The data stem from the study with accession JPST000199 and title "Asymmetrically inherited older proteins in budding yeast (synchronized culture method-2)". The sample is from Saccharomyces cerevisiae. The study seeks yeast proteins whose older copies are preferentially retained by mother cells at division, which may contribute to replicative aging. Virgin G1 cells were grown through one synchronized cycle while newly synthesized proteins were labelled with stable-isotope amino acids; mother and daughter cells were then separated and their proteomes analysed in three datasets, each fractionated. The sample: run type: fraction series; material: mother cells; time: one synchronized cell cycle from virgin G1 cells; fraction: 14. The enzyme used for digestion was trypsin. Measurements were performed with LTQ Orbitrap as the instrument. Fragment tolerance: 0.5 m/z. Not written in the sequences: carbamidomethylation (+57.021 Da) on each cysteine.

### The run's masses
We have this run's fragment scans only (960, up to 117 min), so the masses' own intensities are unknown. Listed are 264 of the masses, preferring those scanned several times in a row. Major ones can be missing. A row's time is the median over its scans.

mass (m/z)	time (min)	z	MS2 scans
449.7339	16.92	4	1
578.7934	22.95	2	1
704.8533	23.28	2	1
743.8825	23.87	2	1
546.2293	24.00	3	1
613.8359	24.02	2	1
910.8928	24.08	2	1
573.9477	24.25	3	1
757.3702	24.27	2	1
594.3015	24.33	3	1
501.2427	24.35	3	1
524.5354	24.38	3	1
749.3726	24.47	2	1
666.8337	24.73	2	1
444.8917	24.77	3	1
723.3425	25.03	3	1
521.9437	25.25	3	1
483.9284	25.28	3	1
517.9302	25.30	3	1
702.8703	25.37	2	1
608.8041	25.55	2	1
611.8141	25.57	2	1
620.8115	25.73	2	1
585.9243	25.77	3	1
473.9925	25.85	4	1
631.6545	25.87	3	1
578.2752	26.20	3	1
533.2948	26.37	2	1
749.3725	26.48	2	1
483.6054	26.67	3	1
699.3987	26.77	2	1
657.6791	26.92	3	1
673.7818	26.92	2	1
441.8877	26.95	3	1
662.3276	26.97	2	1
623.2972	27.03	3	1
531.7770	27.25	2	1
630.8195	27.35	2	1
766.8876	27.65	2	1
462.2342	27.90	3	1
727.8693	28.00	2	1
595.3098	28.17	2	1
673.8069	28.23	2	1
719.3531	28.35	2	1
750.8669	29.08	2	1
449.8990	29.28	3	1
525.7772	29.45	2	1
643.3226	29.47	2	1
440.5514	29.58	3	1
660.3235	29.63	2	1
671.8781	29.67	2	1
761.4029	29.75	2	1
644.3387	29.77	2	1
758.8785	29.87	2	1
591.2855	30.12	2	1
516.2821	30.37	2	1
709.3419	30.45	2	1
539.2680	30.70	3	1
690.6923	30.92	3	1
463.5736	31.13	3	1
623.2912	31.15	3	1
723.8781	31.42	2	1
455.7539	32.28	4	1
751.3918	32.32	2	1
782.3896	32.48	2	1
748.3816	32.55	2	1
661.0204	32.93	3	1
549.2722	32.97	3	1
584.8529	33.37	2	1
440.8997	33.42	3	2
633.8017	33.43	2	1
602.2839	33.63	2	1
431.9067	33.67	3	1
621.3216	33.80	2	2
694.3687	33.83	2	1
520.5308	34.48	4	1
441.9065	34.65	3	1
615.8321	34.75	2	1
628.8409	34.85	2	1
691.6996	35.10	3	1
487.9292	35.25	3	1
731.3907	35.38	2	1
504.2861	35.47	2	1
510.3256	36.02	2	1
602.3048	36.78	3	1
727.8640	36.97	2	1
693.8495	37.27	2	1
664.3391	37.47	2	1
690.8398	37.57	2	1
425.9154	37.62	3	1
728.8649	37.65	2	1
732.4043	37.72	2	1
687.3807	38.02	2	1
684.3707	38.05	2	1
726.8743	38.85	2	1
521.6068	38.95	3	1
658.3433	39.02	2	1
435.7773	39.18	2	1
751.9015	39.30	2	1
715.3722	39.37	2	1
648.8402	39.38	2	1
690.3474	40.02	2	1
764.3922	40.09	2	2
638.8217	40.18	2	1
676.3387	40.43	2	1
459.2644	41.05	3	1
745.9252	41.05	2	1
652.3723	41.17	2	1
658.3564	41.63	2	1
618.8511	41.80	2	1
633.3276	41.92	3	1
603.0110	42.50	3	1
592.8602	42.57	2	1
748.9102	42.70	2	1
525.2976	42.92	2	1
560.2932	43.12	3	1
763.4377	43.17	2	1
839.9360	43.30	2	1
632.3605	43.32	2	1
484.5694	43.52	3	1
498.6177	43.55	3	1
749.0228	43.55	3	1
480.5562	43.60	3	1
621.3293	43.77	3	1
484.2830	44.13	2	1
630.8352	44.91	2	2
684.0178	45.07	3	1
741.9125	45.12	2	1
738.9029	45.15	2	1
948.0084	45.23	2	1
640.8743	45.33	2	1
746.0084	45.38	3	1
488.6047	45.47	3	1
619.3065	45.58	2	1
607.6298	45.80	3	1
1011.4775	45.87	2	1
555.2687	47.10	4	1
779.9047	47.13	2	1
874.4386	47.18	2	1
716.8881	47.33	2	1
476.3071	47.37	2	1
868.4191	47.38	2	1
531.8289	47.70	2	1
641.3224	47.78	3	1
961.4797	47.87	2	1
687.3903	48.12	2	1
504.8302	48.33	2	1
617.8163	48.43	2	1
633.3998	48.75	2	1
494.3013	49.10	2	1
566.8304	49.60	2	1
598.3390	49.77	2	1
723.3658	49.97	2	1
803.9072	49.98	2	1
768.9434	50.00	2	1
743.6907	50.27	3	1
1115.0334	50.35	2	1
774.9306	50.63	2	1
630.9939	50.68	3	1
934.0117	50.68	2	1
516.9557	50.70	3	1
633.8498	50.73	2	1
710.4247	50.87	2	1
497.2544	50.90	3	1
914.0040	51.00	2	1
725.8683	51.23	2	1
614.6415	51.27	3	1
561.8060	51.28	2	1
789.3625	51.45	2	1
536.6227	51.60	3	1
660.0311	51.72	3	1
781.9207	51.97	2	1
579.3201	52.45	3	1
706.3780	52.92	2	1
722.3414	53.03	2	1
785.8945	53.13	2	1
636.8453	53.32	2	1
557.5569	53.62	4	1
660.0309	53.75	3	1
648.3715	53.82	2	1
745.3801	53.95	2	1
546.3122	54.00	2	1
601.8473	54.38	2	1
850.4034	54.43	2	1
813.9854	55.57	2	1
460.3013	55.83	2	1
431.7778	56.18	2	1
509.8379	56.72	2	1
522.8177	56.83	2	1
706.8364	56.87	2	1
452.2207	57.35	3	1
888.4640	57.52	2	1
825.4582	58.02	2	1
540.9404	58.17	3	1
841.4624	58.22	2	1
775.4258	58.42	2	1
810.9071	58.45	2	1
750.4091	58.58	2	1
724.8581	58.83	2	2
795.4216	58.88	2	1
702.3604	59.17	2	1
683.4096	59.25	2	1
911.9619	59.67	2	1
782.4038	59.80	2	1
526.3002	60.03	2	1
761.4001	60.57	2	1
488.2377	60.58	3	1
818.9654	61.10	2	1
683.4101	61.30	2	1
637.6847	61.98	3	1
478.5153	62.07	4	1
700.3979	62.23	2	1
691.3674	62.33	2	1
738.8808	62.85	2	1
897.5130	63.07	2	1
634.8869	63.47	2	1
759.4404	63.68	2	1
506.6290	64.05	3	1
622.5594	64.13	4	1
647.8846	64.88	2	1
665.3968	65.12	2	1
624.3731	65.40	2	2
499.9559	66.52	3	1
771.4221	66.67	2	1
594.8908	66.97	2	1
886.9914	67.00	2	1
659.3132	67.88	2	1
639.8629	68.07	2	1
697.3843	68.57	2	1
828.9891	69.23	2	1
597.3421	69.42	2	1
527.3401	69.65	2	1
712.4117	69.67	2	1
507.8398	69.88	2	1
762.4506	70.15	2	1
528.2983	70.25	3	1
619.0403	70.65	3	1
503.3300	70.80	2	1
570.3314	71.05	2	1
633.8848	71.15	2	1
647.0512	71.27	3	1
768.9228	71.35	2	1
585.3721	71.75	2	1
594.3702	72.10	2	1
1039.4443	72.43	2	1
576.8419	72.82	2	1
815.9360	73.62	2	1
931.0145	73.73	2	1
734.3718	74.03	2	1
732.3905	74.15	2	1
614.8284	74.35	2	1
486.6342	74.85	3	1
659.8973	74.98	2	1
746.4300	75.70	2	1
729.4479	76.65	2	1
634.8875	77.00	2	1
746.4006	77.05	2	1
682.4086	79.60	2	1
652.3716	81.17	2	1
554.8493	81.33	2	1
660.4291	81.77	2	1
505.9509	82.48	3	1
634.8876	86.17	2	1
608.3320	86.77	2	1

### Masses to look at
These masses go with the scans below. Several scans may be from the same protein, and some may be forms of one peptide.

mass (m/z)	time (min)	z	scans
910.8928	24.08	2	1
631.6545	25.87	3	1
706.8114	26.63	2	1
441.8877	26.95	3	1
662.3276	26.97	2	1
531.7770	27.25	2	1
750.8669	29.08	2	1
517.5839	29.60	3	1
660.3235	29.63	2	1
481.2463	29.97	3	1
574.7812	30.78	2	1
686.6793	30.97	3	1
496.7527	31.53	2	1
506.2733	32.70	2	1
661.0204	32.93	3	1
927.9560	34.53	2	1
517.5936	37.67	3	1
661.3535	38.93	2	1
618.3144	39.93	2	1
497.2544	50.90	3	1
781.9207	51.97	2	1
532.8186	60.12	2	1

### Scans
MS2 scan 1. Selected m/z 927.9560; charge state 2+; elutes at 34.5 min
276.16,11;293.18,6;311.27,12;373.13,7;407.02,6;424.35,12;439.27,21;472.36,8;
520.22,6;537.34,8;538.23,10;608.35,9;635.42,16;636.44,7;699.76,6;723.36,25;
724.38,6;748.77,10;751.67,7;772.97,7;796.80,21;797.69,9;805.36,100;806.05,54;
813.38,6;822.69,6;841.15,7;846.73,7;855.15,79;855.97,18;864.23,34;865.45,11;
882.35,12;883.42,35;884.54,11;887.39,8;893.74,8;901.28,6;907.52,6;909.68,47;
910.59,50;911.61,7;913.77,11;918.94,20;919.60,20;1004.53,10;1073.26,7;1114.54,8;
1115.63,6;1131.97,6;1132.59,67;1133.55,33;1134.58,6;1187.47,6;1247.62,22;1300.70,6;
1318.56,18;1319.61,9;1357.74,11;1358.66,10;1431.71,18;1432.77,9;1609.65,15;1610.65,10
Best hit: NPVILADACCSRHDVK
Certainty: confident, 99%
Competing matches: none
From: Pyruvate decarboxylase isozyme 1 (PDC1, P06169)
Annotated peaks:
b3-H2O+: 293.18
b3+: 311.27
b4+: 424.35
b5+: 537.34
b6+: 608.35
b7+ or y6-H2O+: 723.36
y13++: 772.97
b14++: 805.36
y14++: 822.69
b15++: 855.15
prec-H2O++: 918.94
b10+: 1114.54
y9+: 1132.59
y9+ 13C: 1133.55
y10+: 1247.62
y11-H2O+: 1300.70
y11+: 1318.56
y11+ 13C: 1319.61
b12+: 1357.74
b12+ 13C: 1358.66
y12+: 1431.71
y12+ 13C: 1432.77
b14+: 1609.65
b14+ 13C: 1610.65

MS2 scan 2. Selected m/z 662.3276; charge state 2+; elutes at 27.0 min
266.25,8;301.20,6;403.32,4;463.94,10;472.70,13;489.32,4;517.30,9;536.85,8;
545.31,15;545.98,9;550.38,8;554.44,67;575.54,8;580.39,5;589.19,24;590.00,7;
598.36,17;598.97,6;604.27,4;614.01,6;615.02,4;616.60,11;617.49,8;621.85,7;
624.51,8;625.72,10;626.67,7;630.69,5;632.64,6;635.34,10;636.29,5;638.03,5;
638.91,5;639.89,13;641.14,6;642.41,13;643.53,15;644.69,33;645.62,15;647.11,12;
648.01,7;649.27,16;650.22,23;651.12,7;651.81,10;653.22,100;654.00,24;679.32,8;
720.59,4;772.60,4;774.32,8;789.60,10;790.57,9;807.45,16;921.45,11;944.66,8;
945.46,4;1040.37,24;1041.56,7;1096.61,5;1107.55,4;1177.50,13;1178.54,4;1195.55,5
Best hit: SEYHQEFLHK[Label:13C(6)]
Certainty: confident, 98%
Competing matches: none
From: Pre-mRNA-splicing factor CWC15 (CWC15, Q03772)
Annotated peaks:
y3+: 403.32
y7-H2O++: 463.94
a4+: 489.32
b4+: 517.30
y4+: 550.38
y8++: 554.44
prec-H2O++: 653.22
y5+: 679.32
b6+: 774.32
y6+: 807.45
b7+: 921.45
y7+: 944.66
y7+ 13C: 945.46
y8+: 1107.55

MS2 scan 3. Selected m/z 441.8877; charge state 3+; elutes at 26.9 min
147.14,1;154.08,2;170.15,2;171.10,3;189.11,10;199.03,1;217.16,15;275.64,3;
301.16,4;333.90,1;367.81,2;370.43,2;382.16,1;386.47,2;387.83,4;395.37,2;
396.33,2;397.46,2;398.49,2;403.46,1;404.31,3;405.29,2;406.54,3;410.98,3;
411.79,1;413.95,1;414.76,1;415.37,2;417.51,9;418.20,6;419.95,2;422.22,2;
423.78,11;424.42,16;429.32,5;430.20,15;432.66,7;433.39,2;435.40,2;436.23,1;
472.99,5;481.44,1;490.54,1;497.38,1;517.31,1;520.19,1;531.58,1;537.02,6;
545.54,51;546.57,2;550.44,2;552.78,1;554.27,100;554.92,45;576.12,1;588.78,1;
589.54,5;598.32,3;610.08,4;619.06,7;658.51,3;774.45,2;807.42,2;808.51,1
Same neutral mass as scan 2, at another charge and at about the same time. The peaks in common include scan 2's y4+, y6+ and y8++.
Best hit: SEYHQEFLHK[Label:13C(6)]
Certainty: confident, 99%
Competing matches: none
From: Pre-mRNA-splicing factor CWC15 (CWC15, Q03772)
Annotated peaks:
a2+: 189.11
b2+: 217.16
y4++: 275.64
b6++: 387.83
y6++: 404.31
y7++: 472.99
y8-H2O++: 545.54
y4+: 550.44
y8++: 554.27
y9++: 619.06
y6+: 807.42
y6+ 13C: 808.51

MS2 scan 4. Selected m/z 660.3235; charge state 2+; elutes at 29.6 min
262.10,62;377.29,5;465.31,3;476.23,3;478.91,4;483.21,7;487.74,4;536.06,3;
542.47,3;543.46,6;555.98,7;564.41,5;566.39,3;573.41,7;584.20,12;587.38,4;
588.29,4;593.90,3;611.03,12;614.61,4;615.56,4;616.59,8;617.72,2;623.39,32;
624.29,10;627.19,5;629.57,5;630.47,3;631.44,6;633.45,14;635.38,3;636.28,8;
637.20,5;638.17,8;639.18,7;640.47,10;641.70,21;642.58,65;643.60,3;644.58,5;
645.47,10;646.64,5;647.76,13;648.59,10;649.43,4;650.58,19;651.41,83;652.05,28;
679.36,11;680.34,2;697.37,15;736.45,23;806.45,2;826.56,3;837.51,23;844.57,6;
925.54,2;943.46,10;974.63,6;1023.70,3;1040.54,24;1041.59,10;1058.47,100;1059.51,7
Best hit: SSGNHTIFVDSR
Certainty: confident, 99%
Competing matches: none
From: U3 small nucleolar RNA-associated protein 11 (UTP11, P34247)
Annotated peaks:
y2+: 262.10
y3+: 377.29
b5-H2O+: 465.31
y4+: 476.23
b5+: 483.21
y8++: 487.74
b6+: 584.20
y5+: 623.39
y5+ 13C: 624.29
prec-H2O++: 651.41
b7-H2O+: 679.36
b7+: 697.37
y6+: 736.45
y7+: 837.51
b9-H2O+: 925.54
b9+: 943.46
y8+: 974.63
b10-H2O+: 1040.54
b10-H2O+ 13C: 1041.59
b10+: 1058.47
b10+ 13C: 1059.51

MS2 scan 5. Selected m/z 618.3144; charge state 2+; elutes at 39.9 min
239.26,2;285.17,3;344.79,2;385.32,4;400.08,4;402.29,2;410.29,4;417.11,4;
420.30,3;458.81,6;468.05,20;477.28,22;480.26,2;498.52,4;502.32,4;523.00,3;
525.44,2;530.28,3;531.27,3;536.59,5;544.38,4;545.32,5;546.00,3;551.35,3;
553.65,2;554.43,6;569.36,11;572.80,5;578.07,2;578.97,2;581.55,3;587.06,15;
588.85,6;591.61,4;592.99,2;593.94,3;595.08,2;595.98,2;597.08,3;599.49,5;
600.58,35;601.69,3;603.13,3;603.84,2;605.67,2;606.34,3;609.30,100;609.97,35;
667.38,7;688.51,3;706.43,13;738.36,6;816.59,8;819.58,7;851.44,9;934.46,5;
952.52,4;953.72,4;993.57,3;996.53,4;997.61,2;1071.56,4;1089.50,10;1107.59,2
Best hit: WDDLHALTHK
Certainty: confident, 99%
Competing matches: none
From: Uncharacterized peptidase YFR006W (YFR006W, P43590)
Annotated peaks:
y3+: 385.32
y7++: 410.29
b3+: 417.11
y8++: 468.05
y4-H2O+: 480.26
a4+: 502.32
b4+: 530.28
y5-H2O+: 551.35
y5+: 569.36
prec-H2O++: 609.30
b5+: 667.38
y6-H2O+: 688.51
y6+: 706.43
b6+: 738.36
y7+: 819.58
b7+: 851.44
b8+: 952.52
b9-H2O+: 1071.56
b9+: 1089.50

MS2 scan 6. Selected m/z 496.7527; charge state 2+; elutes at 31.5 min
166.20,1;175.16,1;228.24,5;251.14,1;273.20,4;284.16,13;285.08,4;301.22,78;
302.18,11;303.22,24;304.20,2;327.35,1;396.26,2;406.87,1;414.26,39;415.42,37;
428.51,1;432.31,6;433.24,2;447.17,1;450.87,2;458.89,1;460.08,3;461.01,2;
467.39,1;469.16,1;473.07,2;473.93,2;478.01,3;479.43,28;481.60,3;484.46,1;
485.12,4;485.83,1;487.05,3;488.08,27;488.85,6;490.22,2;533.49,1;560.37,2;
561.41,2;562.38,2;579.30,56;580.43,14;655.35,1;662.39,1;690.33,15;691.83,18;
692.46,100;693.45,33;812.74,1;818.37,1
Best hit: YHIFEQR
Certainty: confident, 99%
Competing matches: none
From: DNA-binding protein REB1 (REB1, P21538) (or a close relative)
Annotated peaks:
a2+: 273.20
b2-NH3+: 284.16
b2+: 301.22
y2+: 303.22
b3+: 414.26
y3+: 432.31
y3+ 13C: 433.24
prec-H2O++: 488.08
y4+: 579.30
y4+ 13C: 580.43
b5+: 690.33
y5+: 692.46
y5+ 13C: 693.45

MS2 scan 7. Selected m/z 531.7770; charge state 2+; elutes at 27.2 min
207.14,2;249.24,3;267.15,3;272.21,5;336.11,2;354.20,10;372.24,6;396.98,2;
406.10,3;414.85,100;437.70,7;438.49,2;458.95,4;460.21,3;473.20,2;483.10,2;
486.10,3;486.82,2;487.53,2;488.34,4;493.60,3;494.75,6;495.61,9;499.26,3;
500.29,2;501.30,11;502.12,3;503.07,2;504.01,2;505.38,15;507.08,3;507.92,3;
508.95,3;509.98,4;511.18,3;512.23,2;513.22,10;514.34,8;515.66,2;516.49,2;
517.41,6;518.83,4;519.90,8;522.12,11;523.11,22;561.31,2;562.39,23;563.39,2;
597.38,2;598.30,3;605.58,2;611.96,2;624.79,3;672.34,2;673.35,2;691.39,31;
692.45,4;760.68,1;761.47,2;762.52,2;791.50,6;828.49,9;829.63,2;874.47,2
Best hit: SFHEGNLPR[Label:13C(6)]
Certainty: confident, 99%
Competing matches: none
From: Protein phosphatase 2C homolog 2 (PTC2, P39966)
Annotated peaks:
b3-H2O+: 354.20
b3+: 372.24
y7++: 414.85
b4+: 501.30
b4+ 13C: 502.12
y4+: 505.38
prec-H2O++: 523.11
y5+: 562.39
y5+ 13C: 563.39
b6+: 672.34
y6+: 691.39
y6+ 13C: 692.45
y7+: 828.49
y7+ 13C: 829.63

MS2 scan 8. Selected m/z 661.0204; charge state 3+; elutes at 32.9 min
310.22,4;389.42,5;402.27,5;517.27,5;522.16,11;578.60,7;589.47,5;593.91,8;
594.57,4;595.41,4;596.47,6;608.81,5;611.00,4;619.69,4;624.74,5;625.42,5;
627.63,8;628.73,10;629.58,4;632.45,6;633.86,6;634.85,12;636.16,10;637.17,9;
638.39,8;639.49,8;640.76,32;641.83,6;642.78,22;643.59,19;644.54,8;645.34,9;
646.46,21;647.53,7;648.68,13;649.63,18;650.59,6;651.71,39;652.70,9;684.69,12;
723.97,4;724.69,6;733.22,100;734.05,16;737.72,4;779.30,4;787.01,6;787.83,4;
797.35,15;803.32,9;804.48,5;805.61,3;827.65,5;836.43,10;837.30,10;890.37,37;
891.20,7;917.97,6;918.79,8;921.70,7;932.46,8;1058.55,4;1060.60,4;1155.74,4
Best hit: TTGEKPPPIQEHASVVYK
Certainty: confident, 99%
Competing matches: none
From: Kelch repeat-containing protein 2 (KEL2, P50090)
Annotated peaks:
y2+: 310.22
b5+: 517.27
y16+++: 593.91
y5+: 595.41
y17+++ or y11-NH3++: 627.63
y11++: 636.16
y12++: 684.69
y13++: 733.22
b15++: 787.01
y14++: 797.35
y7+: 803.32
y7+ 13C: 804.48
b16++: 836.43
y16++: 890.37
b17++: 917.97
b9+: 921.70
y8+: 932.46
y9+: 1060.60

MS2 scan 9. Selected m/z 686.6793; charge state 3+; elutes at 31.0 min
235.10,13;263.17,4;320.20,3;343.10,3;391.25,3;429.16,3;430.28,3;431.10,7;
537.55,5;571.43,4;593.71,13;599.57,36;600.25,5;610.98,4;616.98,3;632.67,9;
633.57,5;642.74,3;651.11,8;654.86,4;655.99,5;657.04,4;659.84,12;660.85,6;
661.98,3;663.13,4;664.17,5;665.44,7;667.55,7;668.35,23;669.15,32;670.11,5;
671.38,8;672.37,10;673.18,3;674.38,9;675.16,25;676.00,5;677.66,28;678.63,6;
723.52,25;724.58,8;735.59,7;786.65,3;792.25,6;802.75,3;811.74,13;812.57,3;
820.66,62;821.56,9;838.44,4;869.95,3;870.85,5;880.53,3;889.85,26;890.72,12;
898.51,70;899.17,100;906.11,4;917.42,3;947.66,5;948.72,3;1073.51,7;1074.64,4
Best hit: YVGVGLDHQNHDPQLHTK
Certainty: confident, 99%
Competing matches: none
From: DNA-binding protein REB1 (REB1, P21538)
Annotated peaks:
a2+: 235.10
b2+: 263.17
b3+: 320.20
y16+++: 599.57
b11++: 610.98
y17+++: 632.67
b12++: 668.35
y11++: 677.66
y6+: 723.52
y6+ 13C: 724.58
y12++: 735.59
y14-H2O++ or y14-NH3++: 811.74
y14++: 820.66
y7+: 838.44
y15++: 869.95
y16-H2O++ or y16-NH3++: 889.85
y16++: 898.51
b16++: 906.11

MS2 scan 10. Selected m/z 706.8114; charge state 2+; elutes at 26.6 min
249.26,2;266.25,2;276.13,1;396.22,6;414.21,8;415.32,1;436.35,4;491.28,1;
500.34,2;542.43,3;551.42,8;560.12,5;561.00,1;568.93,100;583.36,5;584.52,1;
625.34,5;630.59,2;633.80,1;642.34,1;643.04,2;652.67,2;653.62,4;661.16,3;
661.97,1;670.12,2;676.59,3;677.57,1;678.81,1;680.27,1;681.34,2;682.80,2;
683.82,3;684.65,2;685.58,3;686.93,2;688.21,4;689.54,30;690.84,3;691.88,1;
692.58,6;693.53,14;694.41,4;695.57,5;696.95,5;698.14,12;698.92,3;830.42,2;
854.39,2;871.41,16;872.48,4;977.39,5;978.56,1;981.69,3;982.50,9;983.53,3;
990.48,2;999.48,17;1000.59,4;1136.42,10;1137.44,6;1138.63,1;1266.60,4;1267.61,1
Best hit: YIHQCQFCEK
Certainty: confident, 99%
Competing matches: none
From: Transcriptional activator/repressor MOT3 (MOT3, P54785)
Annotated peaks:
b3-H2O+: 396.22
b3+: 414.21
b3+ 13C: 415.32
y7++: 500.34
b4+: 542.43
y8++: 568.93
y4+: 583.36
y4+ 13C: 584.52
y5-H2O+: 693.53
prec-H2O++: 698.14
b6+: 830.42
y6+: 871.41
y6+ 13C: 872.48
b7+: 977.39
b7+ 13C: 978.56
y7-NH3+: 982.50
y7-NH3+ 13C: 983.53
y7+: 999.48
y7+ 13C: 1000.59
y8+: 1136.42
b9+: 1266.60
b9+ 13C: 1267.61

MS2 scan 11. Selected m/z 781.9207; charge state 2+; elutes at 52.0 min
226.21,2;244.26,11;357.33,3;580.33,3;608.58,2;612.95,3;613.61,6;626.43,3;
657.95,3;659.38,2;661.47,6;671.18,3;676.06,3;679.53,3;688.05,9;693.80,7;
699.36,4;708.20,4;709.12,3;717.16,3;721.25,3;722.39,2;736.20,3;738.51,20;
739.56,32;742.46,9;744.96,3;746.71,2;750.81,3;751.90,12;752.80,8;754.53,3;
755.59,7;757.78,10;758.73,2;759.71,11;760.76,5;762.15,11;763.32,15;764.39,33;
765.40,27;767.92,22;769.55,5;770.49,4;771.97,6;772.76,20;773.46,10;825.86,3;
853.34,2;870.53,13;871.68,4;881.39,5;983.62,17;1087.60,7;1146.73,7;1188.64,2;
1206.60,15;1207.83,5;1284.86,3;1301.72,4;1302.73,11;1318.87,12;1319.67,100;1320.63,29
Best hit: STNNYIQEHLIPK[Label:13C(6)]
Certainty: confident, 99%
Competing matches: none
From: Inhibitory regulator protein IRA2 (IRA2, P19158)
Annotated peaks:
b5+: 580.33
y11++: 688.05
y12++: 738.51
y6+: 742.46
prec-H2O++: 772.76
y7+: 870.53
y7+ 13C: 871.68
y8+: 983.62
b9+: 1087.60
y9+: 1146.73

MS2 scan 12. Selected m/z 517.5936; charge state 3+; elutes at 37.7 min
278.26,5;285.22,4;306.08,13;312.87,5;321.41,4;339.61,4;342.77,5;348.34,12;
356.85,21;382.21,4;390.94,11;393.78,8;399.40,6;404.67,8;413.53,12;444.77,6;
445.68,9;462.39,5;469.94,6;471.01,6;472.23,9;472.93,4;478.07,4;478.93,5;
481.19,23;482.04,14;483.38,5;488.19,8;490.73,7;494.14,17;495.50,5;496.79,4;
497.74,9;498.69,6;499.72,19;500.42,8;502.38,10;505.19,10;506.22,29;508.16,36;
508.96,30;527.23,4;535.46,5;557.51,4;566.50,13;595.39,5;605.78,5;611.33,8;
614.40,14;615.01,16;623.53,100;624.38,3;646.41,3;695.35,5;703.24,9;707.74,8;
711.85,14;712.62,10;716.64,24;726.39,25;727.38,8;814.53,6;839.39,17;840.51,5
Best hit: KNFHNAIDEFSTK
Certainty: confident, 99%
Competing matches: none
From: Phospholipid-transporting ATPase DNF2 (DNF2, Q12675)
Annotated peaks:
b6++: 356.85
b7++: 413.53
b4+: 527.23
b9++: 535.46
y5+: 611.33
y12++: 711.85
y6+: 726.39
y6+ 13C: 727.38
y7+: 839.39
y7+ 13C: 840.51

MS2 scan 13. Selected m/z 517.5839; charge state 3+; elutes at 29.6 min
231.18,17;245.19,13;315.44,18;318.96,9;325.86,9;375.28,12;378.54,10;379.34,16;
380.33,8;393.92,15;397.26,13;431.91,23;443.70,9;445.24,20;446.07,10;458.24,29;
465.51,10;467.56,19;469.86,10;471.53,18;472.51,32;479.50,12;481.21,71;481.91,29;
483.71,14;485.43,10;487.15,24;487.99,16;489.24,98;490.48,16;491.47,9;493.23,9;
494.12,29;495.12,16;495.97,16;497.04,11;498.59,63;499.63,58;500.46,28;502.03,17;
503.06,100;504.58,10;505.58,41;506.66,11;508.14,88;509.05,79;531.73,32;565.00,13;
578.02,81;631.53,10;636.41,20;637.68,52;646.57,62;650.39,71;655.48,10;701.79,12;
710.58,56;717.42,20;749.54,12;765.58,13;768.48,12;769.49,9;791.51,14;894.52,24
Best hit: MKHPYEEFPTGSK
Certainty: confident, 99%
Competing matches: none
From: RNA-binding protein VTS1 (VTS1, Q08831)
Annotated peaks:
y6++: 318.96
b6++: 393.92
b3+: 397.26
b7++: 458.24
y5+: 489.24
b8++: 531.73
y10++: 578.02
y6+: 636.41
y11++: 646.57
y12++: 710.58
y7+: 765.58
y8+: 894.52

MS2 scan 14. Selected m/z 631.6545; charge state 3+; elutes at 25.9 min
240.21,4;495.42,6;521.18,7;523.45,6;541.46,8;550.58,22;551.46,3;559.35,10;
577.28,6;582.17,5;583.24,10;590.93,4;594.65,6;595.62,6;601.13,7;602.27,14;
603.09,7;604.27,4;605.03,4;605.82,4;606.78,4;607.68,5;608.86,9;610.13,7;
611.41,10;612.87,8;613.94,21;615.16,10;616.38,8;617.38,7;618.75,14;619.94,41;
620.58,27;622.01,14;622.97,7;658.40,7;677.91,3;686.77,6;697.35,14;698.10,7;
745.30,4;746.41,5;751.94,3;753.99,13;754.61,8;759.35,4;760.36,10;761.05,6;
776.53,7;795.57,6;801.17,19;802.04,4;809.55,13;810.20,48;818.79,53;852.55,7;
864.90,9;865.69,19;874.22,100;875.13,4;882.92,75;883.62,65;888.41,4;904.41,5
Best hit: KEEIFEQHGHHFVQK
Certainty: confident, 99%
Competing matches: none
From: Protein kinase C-like 1 (PKC1, P24583)
Annotated peaks:
y8++: 495.42
y9++: 559.35
b14+++ or y14-H2O+++: 583.24
b10++: 618.75
y5+: 658.40
y11++: 697.35
y12++: 753.99
b6-NH3+: 759.35
b12++: 760.36
b6+: 776.53
y6+: 795.57
b13-H2O++: 801.17
b13++: 810.20
y13++: 818.79
y7+: 852.55
b14-H2O++: 864.90
b14++: 874.22
y14++: 882.92
b7+: 904.41

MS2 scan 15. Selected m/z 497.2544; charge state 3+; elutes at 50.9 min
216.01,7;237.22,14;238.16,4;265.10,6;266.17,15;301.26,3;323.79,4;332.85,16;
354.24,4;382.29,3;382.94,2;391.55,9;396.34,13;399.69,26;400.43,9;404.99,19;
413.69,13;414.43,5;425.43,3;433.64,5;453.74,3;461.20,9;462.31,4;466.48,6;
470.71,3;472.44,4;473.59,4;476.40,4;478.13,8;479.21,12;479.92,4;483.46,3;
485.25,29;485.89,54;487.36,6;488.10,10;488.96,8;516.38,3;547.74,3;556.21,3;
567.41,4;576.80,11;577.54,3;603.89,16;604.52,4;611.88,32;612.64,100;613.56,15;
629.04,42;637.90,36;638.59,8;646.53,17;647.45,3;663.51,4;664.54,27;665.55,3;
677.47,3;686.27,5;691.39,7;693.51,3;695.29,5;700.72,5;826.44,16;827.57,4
Best hit: TNYHYFPTAELK[Label:13C(6)]
Certainty: confident, 98%
Competing matches: none
From: Pro-apoptotic serine protease NMA111 (NMA111, P53920)
Annotated peaks:
y2+: 266.17
y6++: 332.85
b6-H2O++: 404.99
b6++: 413.69
y4+: 466.48
y8++: 488.10
b4+: 516.38
y5+: 567.41
b10-H2O++: 603.89
b10++: 612.64
y10-H2O++: 629.04
y10++: 637.90
y6+: 664.54
y6+ 13C: 665.55
b6+: 826.44
b6+ 13C: 827.57

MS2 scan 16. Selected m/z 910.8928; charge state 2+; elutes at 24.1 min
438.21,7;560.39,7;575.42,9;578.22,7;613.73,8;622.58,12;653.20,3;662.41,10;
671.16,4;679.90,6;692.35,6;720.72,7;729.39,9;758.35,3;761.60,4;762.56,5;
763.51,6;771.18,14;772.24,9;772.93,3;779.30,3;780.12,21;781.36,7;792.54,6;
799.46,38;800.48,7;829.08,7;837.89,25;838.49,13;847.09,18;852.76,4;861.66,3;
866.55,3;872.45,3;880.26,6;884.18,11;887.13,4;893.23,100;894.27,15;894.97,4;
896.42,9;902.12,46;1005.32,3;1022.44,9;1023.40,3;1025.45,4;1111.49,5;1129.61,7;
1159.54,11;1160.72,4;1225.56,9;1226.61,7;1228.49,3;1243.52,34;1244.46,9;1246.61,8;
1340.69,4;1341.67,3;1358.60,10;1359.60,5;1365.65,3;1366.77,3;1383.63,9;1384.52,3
Best hit: VYTVDNSQDHSHCMK
Certainty: confident, 99%
Competing matches: none
From: 1,3-beta-glucanosyltransferase GAS5 (GAS5, Q08193)
Annotated peaks:
y3+: 438.21
b5-H2O+: 560.39
y4+: 575.42
b5+: 578.22
y10++: 622.58
y5+: 662.41
y11++: 679.90
b6+: 692.35
y12++: 729.39
y13-H2O++: 771.18
b7+: 779.30
y13++: 780.12
y6+: 799.46
y6+ 13C: 800.48
b14++: 837.89
y7-H2O+: 896.42
prec-H2O++: 902.12
b9+: 1022.44
b9+ 13C: 1023.40
y8-NH3+: 1025.45
y9-H2O+: 1111.49
y9+: 1129.61
b10+: 1159.54
b10+ 13C: 1160.72
y10-H2O+: 1225.56
b11-H2O+: 1228.49
y10+: 1243.52
y10+ 13C: 1244.46
b11+: 1246.61
y11-H2O+: 1340.69
y11+: 1358.60
y11+ 13C: 1359.60
b12-H2O+: 1365.65
b12+: 1383.63
b12+ 13C: 1384.52

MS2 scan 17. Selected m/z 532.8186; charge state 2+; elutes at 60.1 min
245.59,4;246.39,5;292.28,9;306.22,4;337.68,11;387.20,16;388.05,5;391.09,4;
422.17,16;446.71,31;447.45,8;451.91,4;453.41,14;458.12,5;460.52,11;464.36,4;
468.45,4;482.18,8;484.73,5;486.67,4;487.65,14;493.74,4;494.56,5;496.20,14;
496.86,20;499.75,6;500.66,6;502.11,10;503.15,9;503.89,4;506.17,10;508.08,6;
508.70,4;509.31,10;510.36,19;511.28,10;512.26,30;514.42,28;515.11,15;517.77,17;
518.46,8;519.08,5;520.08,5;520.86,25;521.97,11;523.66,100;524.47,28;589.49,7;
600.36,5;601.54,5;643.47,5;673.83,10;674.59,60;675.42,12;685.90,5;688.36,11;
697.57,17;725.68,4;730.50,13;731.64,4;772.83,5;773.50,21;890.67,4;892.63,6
Best hit: no confident match

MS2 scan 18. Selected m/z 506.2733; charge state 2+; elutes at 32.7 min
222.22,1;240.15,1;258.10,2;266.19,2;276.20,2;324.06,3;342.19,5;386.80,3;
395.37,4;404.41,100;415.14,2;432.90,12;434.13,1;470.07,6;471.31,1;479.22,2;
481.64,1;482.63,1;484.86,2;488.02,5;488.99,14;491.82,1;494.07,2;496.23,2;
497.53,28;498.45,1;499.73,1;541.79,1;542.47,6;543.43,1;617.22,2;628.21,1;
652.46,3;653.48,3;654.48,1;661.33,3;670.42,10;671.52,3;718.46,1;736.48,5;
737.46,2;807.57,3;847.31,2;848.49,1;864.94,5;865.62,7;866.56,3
Best hit: FGHQFLEK[Label:13C(6)]
Certainty: confident, 99%
Competing matches: none
From: Protein PXR1 (PXR1, P53335)
Annotated peaks:
b3-H2O+: 324.06
b3+: 342.19
y3+: 395.37
y6++: 404.41
y7++: 432.90
prec-H2O++: 497.53
y4+: 542.47
y4+ 13C: 543.43
y5-H2O+: 652.46
y5-NH3+: 653.48
y5-NH3+ 13C: 654.48
y5+: 670.42
y5+ 13C: 671.52
y6+: 807.57

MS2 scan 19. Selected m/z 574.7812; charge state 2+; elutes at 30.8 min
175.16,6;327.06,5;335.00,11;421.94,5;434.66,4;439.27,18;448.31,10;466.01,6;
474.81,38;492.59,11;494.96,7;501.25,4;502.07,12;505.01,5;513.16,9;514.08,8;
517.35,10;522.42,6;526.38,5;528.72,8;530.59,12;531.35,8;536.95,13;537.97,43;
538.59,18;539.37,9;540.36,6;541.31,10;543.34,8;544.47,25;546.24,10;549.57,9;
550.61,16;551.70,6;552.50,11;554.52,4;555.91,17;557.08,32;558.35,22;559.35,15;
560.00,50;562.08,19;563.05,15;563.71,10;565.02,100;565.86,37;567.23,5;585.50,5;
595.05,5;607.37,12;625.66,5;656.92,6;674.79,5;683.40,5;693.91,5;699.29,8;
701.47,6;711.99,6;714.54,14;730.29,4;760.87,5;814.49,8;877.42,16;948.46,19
Best hit: SLAYEHICR
Certainty: confident, 99%
Competing matches: none
From: GID complex subunit 1 (VID30, P53076)
Annotated peaks:
y1+: 175.16
y2+: 335.00
y6++: 439.27
y3+: 448.31
y7++: 474.81
b5-H2O+: 546.24
y4+: 585.50
b6-H2O+: 683.40
b6+: 701.47
y5+: 714.54
b7+: 814.49
y6+: 877.42
y7+: 948.46

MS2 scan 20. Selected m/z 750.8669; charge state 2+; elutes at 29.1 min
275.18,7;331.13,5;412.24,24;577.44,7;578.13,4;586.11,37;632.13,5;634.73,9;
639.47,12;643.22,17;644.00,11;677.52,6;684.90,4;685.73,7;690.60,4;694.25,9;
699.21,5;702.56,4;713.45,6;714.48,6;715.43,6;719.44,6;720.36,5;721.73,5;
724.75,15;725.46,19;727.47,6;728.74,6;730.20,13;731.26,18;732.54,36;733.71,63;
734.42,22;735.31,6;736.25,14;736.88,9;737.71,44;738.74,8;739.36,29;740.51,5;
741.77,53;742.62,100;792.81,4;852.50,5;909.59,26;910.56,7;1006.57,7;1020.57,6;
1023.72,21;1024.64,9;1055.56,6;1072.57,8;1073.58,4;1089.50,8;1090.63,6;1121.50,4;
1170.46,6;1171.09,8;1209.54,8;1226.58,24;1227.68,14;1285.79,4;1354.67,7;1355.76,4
Best hit: NTDFNGVNNIHQK
Certainty: confident, 99%
Competing matches: none
From: Transcription factor SFP1 (SFP1, P32432)
Annotated peaks:
y2+: 275.18
b3+: 331.13
y3+: 412.24
y10++: 586.11
y5+: 639.47
y12++: 694.25
b7-H2O+: 730.20
b7-NH3+: 731.26
prec-H2O++: 741.77
y7+: 852.50
y8+: 909.59
y8+ 13C: 910.56
y9-NH3+: 1006.57
y9+: 1023.72
y9+ 13C: 1024.64
b10-NH3+: 1072.57
b10-NH3+ 13C: 1073.58
b10+: 1089.50
b10+ 13C: 1090.63
b11-NH3+: 1209.54
b11+: 1226.58
b11+ 13C: 1227.68
y11+: 1285.79
b12+: 1354.67
b12+ 13C: 1355.76

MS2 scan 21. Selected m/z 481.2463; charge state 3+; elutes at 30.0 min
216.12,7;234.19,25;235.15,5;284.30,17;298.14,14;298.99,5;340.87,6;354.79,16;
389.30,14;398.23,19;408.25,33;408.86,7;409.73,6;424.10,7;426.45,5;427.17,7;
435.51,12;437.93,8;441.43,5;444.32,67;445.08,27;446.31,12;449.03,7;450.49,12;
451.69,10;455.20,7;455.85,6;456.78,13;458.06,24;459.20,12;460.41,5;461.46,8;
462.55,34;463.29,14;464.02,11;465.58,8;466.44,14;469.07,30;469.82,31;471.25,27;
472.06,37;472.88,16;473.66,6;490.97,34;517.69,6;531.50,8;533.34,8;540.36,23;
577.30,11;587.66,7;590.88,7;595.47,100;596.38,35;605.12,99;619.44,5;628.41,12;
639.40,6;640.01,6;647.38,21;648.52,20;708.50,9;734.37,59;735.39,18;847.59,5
Best hit: RWDHISNAVESK
Certainty: confident, 99%
Competing matches: none
From: Lysophospholipase 3 (PLB3, Q08108)
Annotated peaks:
y2-H2O+: 216.12
y2+: 234.19
b4++ or b7-H2O+++: 298.14
b5++ or b9-H2O+++: 354.79
b6-H2O++: 389.30
b6++: 398.23
b7++: 455.20
b3+: 458.06
y4+: 462.55
b8++: 490.97
b9-H2O++: 531.50
y5+: 533.34
b9++: 540.36
b4-H2O+: 577.30
b4+: 595.47
b4+ 13C: 596.38
b10++: 605.12
y6+: 647.38
b5+: 708.50
y7+: 734.37
y7+ 13C: 735.39
y8+: 847.59

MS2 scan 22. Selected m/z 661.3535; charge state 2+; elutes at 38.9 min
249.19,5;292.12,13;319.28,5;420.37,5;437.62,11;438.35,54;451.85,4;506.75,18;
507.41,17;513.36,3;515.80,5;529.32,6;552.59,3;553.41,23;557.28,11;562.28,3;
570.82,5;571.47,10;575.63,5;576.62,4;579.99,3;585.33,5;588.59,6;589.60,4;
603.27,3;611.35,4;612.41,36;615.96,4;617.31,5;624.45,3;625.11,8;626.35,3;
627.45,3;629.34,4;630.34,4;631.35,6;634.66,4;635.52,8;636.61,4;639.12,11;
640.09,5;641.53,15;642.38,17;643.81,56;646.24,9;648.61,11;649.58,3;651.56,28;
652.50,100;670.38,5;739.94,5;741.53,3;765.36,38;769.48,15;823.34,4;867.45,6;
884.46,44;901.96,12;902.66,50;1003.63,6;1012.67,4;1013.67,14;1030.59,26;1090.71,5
Best hit: YQQHIVDLSGR[Label:13C(6)]
Certainty: confident, 99%
Competing matches: none
From: Ribosome assembly protein 1 (RIA1, P53893)
Annotated peaks:
b2+: 292.12
y4+: 438.35
y8++: 451.85
y9++: 515.80
a4+: 529.32
y5+: 553.41
b4+: 557.28
y10++: 579.99
a5+: 642.38
b5+: 670.38
y7+: 765.36
b6+: 769.48
b7-NH3+: 867.45
b7+: 884.46
y8+: 902.66
y9-H2O+: 1012.67
y9-NH3+: 1013.67
y9+: 1030.59

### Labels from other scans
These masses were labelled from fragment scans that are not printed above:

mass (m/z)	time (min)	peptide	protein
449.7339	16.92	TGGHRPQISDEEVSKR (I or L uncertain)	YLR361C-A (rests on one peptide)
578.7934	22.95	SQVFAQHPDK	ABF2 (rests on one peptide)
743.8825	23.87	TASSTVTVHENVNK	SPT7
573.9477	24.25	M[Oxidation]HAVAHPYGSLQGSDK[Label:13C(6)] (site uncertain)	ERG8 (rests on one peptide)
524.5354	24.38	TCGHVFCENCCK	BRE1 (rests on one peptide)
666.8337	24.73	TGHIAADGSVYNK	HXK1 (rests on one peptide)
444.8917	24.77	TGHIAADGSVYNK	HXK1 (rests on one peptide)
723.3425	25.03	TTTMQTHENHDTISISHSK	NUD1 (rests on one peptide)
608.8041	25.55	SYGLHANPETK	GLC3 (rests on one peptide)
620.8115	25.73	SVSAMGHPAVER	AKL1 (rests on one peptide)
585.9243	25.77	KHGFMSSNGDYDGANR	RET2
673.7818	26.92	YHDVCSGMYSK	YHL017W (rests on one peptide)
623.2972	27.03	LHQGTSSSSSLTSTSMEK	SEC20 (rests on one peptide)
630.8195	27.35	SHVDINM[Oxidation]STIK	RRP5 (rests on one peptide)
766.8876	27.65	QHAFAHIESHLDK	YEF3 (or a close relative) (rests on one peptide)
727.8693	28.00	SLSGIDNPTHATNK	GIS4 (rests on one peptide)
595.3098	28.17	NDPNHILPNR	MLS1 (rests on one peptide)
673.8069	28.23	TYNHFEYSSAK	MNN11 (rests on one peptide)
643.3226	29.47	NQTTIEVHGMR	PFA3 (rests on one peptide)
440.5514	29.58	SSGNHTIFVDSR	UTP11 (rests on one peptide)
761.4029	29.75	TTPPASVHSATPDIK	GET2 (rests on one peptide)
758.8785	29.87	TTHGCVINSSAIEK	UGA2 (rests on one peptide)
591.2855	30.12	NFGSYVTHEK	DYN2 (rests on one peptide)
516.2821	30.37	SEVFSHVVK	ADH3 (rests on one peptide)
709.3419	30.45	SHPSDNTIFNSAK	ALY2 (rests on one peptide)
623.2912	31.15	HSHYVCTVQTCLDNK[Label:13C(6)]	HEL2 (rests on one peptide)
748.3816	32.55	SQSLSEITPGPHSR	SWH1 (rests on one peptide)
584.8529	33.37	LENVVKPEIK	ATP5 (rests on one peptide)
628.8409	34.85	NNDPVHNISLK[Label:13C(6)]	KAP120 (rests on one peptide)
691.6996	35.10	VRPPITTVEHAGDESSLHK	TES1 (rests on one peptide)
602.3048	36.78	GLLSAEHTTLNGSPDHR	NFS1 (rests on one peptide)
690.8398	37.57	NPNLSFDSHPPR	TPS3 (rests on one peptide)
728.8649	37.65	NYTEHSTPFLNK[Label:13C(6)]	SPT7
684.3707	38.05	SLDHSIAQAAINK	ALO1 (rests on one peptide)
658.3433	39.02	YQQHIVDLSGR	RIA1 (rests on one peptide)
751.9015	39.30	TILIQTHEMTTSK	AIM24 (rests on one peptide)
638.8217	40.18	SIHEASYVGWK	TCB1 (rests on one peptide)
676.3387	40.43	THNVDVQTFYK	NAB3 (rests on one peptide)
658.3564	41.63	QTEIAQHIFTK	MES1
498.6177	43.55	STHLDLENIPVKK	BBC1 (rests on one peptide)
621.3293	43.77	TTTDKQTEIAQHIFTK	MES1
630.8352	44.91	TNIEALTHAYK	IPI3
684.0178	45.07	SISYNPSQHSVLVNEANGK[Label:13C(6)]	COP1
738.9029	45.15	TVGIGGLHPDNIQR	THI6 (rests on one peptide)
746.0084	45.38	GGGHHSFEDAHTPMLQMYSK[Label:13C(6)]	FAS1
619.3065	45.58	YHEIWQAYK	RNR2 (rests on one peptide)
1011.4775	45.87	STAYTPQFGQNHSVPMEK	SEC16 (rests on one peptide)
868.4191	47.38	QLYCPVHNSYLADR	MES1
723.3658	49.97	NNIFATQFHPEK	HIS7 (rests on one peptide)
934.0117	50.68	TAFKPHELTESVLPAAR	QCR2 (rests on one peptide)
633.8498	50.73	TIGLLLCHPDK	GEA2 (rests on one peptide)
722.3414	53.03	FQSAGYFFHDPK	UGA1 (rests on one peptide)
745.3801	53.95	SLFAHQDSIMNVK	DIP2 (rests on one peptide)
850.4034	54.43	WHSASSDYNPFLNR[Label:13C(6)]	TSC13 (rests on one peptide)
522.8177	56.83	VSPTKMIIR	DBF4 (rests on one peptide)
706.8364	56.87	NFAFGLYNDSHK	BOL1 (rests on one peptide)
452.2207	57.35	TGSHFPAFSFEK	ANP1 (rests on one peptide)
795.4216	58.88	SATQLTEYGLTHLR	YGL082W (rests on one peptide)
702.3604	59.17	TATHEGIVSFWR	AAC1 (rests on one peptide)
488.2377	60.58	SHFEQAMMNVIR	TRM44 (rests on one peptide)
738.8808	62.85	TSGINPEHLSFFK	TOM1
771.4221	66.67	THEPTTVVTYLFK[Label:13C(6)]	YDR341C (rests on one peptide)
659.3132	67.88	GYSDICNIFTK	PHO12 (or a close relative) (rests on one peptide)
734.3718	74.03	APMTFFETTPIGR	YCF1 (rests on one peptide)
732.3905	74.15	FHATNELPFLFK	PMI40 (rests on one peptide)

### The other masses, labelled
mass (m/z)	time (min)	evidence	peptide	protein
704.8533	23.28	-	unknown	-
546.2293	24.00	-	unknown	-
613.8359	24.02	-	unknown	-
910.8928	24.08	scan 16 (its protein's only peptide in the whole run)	VYTVDNSQDHSHCMK	GAS5 (rests on one peptide)
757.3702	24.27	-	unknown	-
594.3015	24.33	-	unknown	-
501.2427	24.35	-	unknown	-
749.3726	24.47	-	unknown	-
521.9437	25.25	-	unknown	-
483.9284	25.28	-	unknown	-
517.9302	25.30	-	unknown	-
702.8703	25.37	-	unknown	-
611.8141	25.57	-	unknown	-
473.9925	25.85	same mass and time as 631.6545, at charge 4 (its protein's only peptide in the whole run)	KEEIFEQHGHHFVQK	PKC1 (rests on one peptide)
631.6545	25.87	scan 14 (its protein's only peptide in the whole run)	KEEIFEQHGHHFVQK	PKC1 (rests on one peptide)
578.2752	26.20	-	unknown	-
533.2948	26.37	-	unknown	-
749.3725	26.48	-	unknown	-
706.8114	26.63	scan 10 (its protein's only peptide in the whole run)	YIHQCQFCEK	MOT3 (rests on one peptide)
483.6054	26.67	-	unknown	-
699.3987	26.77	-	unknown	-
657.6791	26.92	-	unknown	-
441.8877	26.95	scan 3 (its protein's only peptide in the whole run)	SEYHQEFLHK[Label:13C(6)]	CWC15 (rests on one peptide)
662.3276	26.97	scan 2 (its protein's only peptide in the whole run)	SEYHQEFLHK[Label:13C(6)]	CWC15 (rests on one peptide)
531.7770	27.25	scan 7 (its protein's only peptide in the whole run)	SFHEGNLPR[Label:13C(6)]	PTC2 (rests on one peptide)
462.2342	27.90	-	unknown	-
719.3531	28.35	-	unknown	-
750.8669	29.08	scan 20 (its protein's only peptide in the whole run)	NTDFNGVNNIHQK	SFP1 (rests on one peptide)
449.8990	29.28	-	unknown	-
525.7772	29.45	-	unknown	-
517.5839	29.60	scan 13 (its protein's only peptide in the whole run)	MKHPYEEFPTGSK	VTS1 (rests on one peptide)
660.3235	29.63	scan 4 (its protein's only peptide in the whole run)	SSGNHTIFVDSR	UTP11 (rests on one peptide)
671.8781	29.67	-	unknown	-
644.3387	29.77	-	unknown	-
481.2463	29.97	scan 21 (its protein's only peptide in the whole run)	RWDHISNAVESK	PLB3 (rests on one peptide)
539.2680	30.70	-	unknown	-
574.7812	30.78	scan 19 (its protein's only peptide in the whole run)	SLAYEHICR	VID30 (rests on one peptide)
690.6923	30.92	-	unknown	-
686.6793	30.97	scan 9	YVGVGLDHQNHDPQLHTK	REB1
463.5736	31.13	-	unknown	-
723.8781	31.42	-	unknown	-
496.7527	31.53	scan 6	YHIFEQR	REB1 (or a close relative)
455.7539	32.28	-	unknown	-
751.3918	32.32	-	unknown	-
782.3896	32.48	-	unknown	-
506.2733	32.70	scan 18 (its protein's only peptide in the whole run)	FGHQFLEK[Label:13C(6)]	PXR1 (rests on one peptide)
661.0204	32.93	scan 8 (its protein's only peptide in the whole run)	TTGEKPPPIQEHASVVYK	KEL2 (rests on one peptide)
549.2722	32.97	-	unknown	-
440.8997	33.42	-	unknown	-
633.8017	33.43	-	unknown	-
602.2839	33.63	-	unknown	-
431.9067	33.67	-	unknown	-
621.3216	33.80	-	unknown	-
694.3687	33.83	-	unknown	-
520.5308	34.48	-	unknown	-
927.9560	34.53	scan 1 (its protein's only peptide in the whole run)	NPVILADACCSRHDVK	PDC1 (rests on one peptide)
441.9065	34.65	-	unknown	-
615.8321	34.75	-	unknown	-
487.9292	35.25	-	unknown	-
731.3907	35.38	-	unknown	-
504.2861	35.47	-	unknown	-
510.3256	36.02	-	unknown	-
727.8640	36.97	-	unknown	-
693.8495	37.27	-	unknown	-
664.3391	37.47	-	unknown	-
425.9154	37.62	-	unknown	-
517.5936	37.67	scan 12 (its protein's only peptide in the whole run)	KNFHNAIDEFSTK	DNF2 (rests on one peptide)
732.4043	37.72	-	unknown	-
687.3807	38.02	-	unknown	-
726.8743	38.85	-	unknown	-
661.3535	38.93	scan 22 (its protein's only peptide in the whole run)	YQQHIVDLSGR[Label:13C(6)]	RIA1 (rests on one peptide)
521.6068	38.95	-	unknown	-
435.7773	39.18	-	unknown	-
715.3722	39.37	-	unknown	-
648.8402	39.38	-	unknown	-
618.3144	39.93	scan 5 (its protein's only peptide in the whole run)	WDDLHALTHK	YFR006W (rests on one peptide)
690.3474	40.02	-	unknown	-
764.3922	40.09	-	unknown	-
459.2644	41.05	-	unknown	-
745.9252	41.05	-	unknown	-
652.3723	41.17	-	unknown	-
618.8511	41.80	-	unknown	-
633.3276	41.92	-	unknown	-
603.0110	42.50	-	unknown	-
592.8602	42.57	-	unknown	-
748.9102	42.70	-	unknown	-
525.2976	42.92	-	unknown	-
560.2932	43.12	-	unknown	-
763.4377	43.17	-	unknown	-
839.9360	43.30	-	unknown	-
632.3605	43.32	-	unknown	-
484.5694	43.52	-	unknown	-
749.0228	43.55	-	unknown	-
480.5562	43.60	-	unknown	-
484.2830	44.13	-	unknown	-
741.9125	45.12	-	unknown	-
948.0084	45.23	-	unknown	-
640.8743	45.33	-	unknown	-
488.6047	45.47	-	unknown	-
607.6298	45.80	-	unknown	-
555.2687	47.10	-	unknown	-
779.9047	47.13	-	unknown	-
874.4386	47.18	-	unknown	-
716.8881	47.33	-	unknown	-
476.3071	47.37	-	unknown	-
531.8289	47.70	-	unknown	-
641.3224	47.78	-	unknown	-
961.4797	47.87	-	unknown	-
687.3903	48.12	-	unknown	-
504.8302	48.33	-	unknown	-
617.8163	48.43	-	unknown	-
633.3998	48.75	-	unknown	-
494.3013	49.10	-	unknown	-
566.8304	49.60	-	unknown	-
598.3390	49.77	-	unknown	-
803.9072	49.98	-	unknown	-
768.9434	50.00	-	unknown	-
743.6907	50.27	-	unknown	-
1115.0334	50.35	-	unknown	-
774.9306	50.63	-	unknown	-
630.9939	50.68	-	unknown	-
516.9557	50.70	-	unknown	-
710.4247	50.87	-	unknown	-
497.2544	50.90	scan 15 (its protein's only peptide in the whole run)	TNYHYFPTAELK[Label:13C(6)]	NMA111 (rests on one peptide)
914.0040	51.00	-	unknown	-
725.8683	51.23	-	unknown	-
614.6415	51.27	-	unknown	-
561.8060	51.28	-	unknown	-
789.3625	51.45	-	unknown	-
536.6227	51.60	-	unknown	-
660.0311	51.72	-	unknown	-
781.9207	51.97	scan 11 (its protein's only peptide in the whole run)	STNNYIQEHLIPK[Label:13C(6)]	IRA2 (rests on one peptide)
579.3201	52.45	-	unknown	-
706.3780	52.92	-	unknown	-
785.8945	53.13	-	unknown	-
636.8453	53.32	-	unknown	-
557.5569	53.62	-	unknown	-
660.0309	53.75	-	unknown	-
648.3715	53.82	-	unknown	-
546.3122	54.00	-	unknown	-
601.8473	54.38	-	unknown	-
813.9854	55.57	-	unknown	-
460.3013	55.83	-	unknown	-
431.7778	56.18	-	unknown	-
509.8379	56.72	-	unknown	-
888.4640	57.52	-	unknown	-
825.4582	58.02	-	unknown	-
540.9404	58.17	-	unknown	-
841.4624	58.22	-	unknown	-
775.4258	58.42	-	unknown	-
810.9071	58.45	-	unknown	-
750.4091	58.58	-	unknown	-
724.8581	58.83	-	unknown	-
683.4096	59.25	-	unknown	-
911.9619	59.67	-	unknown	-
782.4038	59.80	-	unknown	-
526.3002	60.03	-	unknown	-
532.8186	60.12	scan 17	unknown	-
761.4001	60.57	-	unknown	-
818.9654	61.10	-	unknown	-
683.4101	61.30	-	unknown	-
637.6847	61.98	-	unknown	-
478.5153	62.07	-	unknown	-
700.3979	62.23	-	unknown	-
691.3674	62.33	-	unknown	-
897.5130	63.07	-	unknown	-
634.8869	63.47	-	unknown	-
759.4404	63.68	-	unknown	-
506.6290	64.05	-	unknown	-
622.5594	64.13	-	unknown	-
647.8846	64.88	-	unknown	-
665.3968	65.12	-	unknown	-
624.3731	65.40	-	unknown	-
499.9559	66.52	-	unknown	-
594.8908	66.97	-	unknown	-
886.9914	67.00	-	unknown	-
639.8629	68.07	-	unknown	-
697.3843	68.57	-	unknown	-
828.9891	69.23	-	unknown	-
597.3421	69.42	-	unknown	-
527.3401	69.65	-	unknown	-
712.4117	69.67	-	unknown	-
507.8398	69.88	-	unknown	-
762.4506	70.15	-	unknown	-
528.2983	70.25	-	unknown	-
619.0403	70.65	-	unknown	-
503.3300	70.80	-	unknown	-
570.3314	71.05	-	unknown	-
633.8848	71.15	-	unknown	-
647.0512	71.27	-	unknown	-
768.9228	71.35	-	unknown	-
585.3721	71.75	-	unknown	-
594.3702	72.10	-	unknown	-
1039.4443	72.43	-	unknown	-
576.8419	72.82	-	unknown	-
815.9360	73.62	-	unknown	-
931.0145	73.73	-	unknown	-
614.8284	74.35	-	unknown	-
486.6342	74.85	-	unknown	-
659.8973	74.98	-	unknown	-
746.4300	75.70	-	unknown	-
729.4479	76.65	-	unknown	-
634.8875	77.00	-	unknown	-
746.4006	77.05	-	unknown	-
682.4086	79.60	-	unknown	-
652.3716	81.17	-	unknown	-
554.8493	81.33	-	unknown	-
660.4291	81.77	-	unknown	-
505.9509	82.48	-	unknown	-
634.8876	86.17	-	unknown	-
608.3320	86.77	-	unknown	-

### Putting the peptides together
- Scans 6 and 9: 2 peptides of DNA-binding protein REB1 (REB1, P21538). These scans cover residues 22-39 and 469-475 of its 810 residues. 1 of the peptides could also come from a close relative.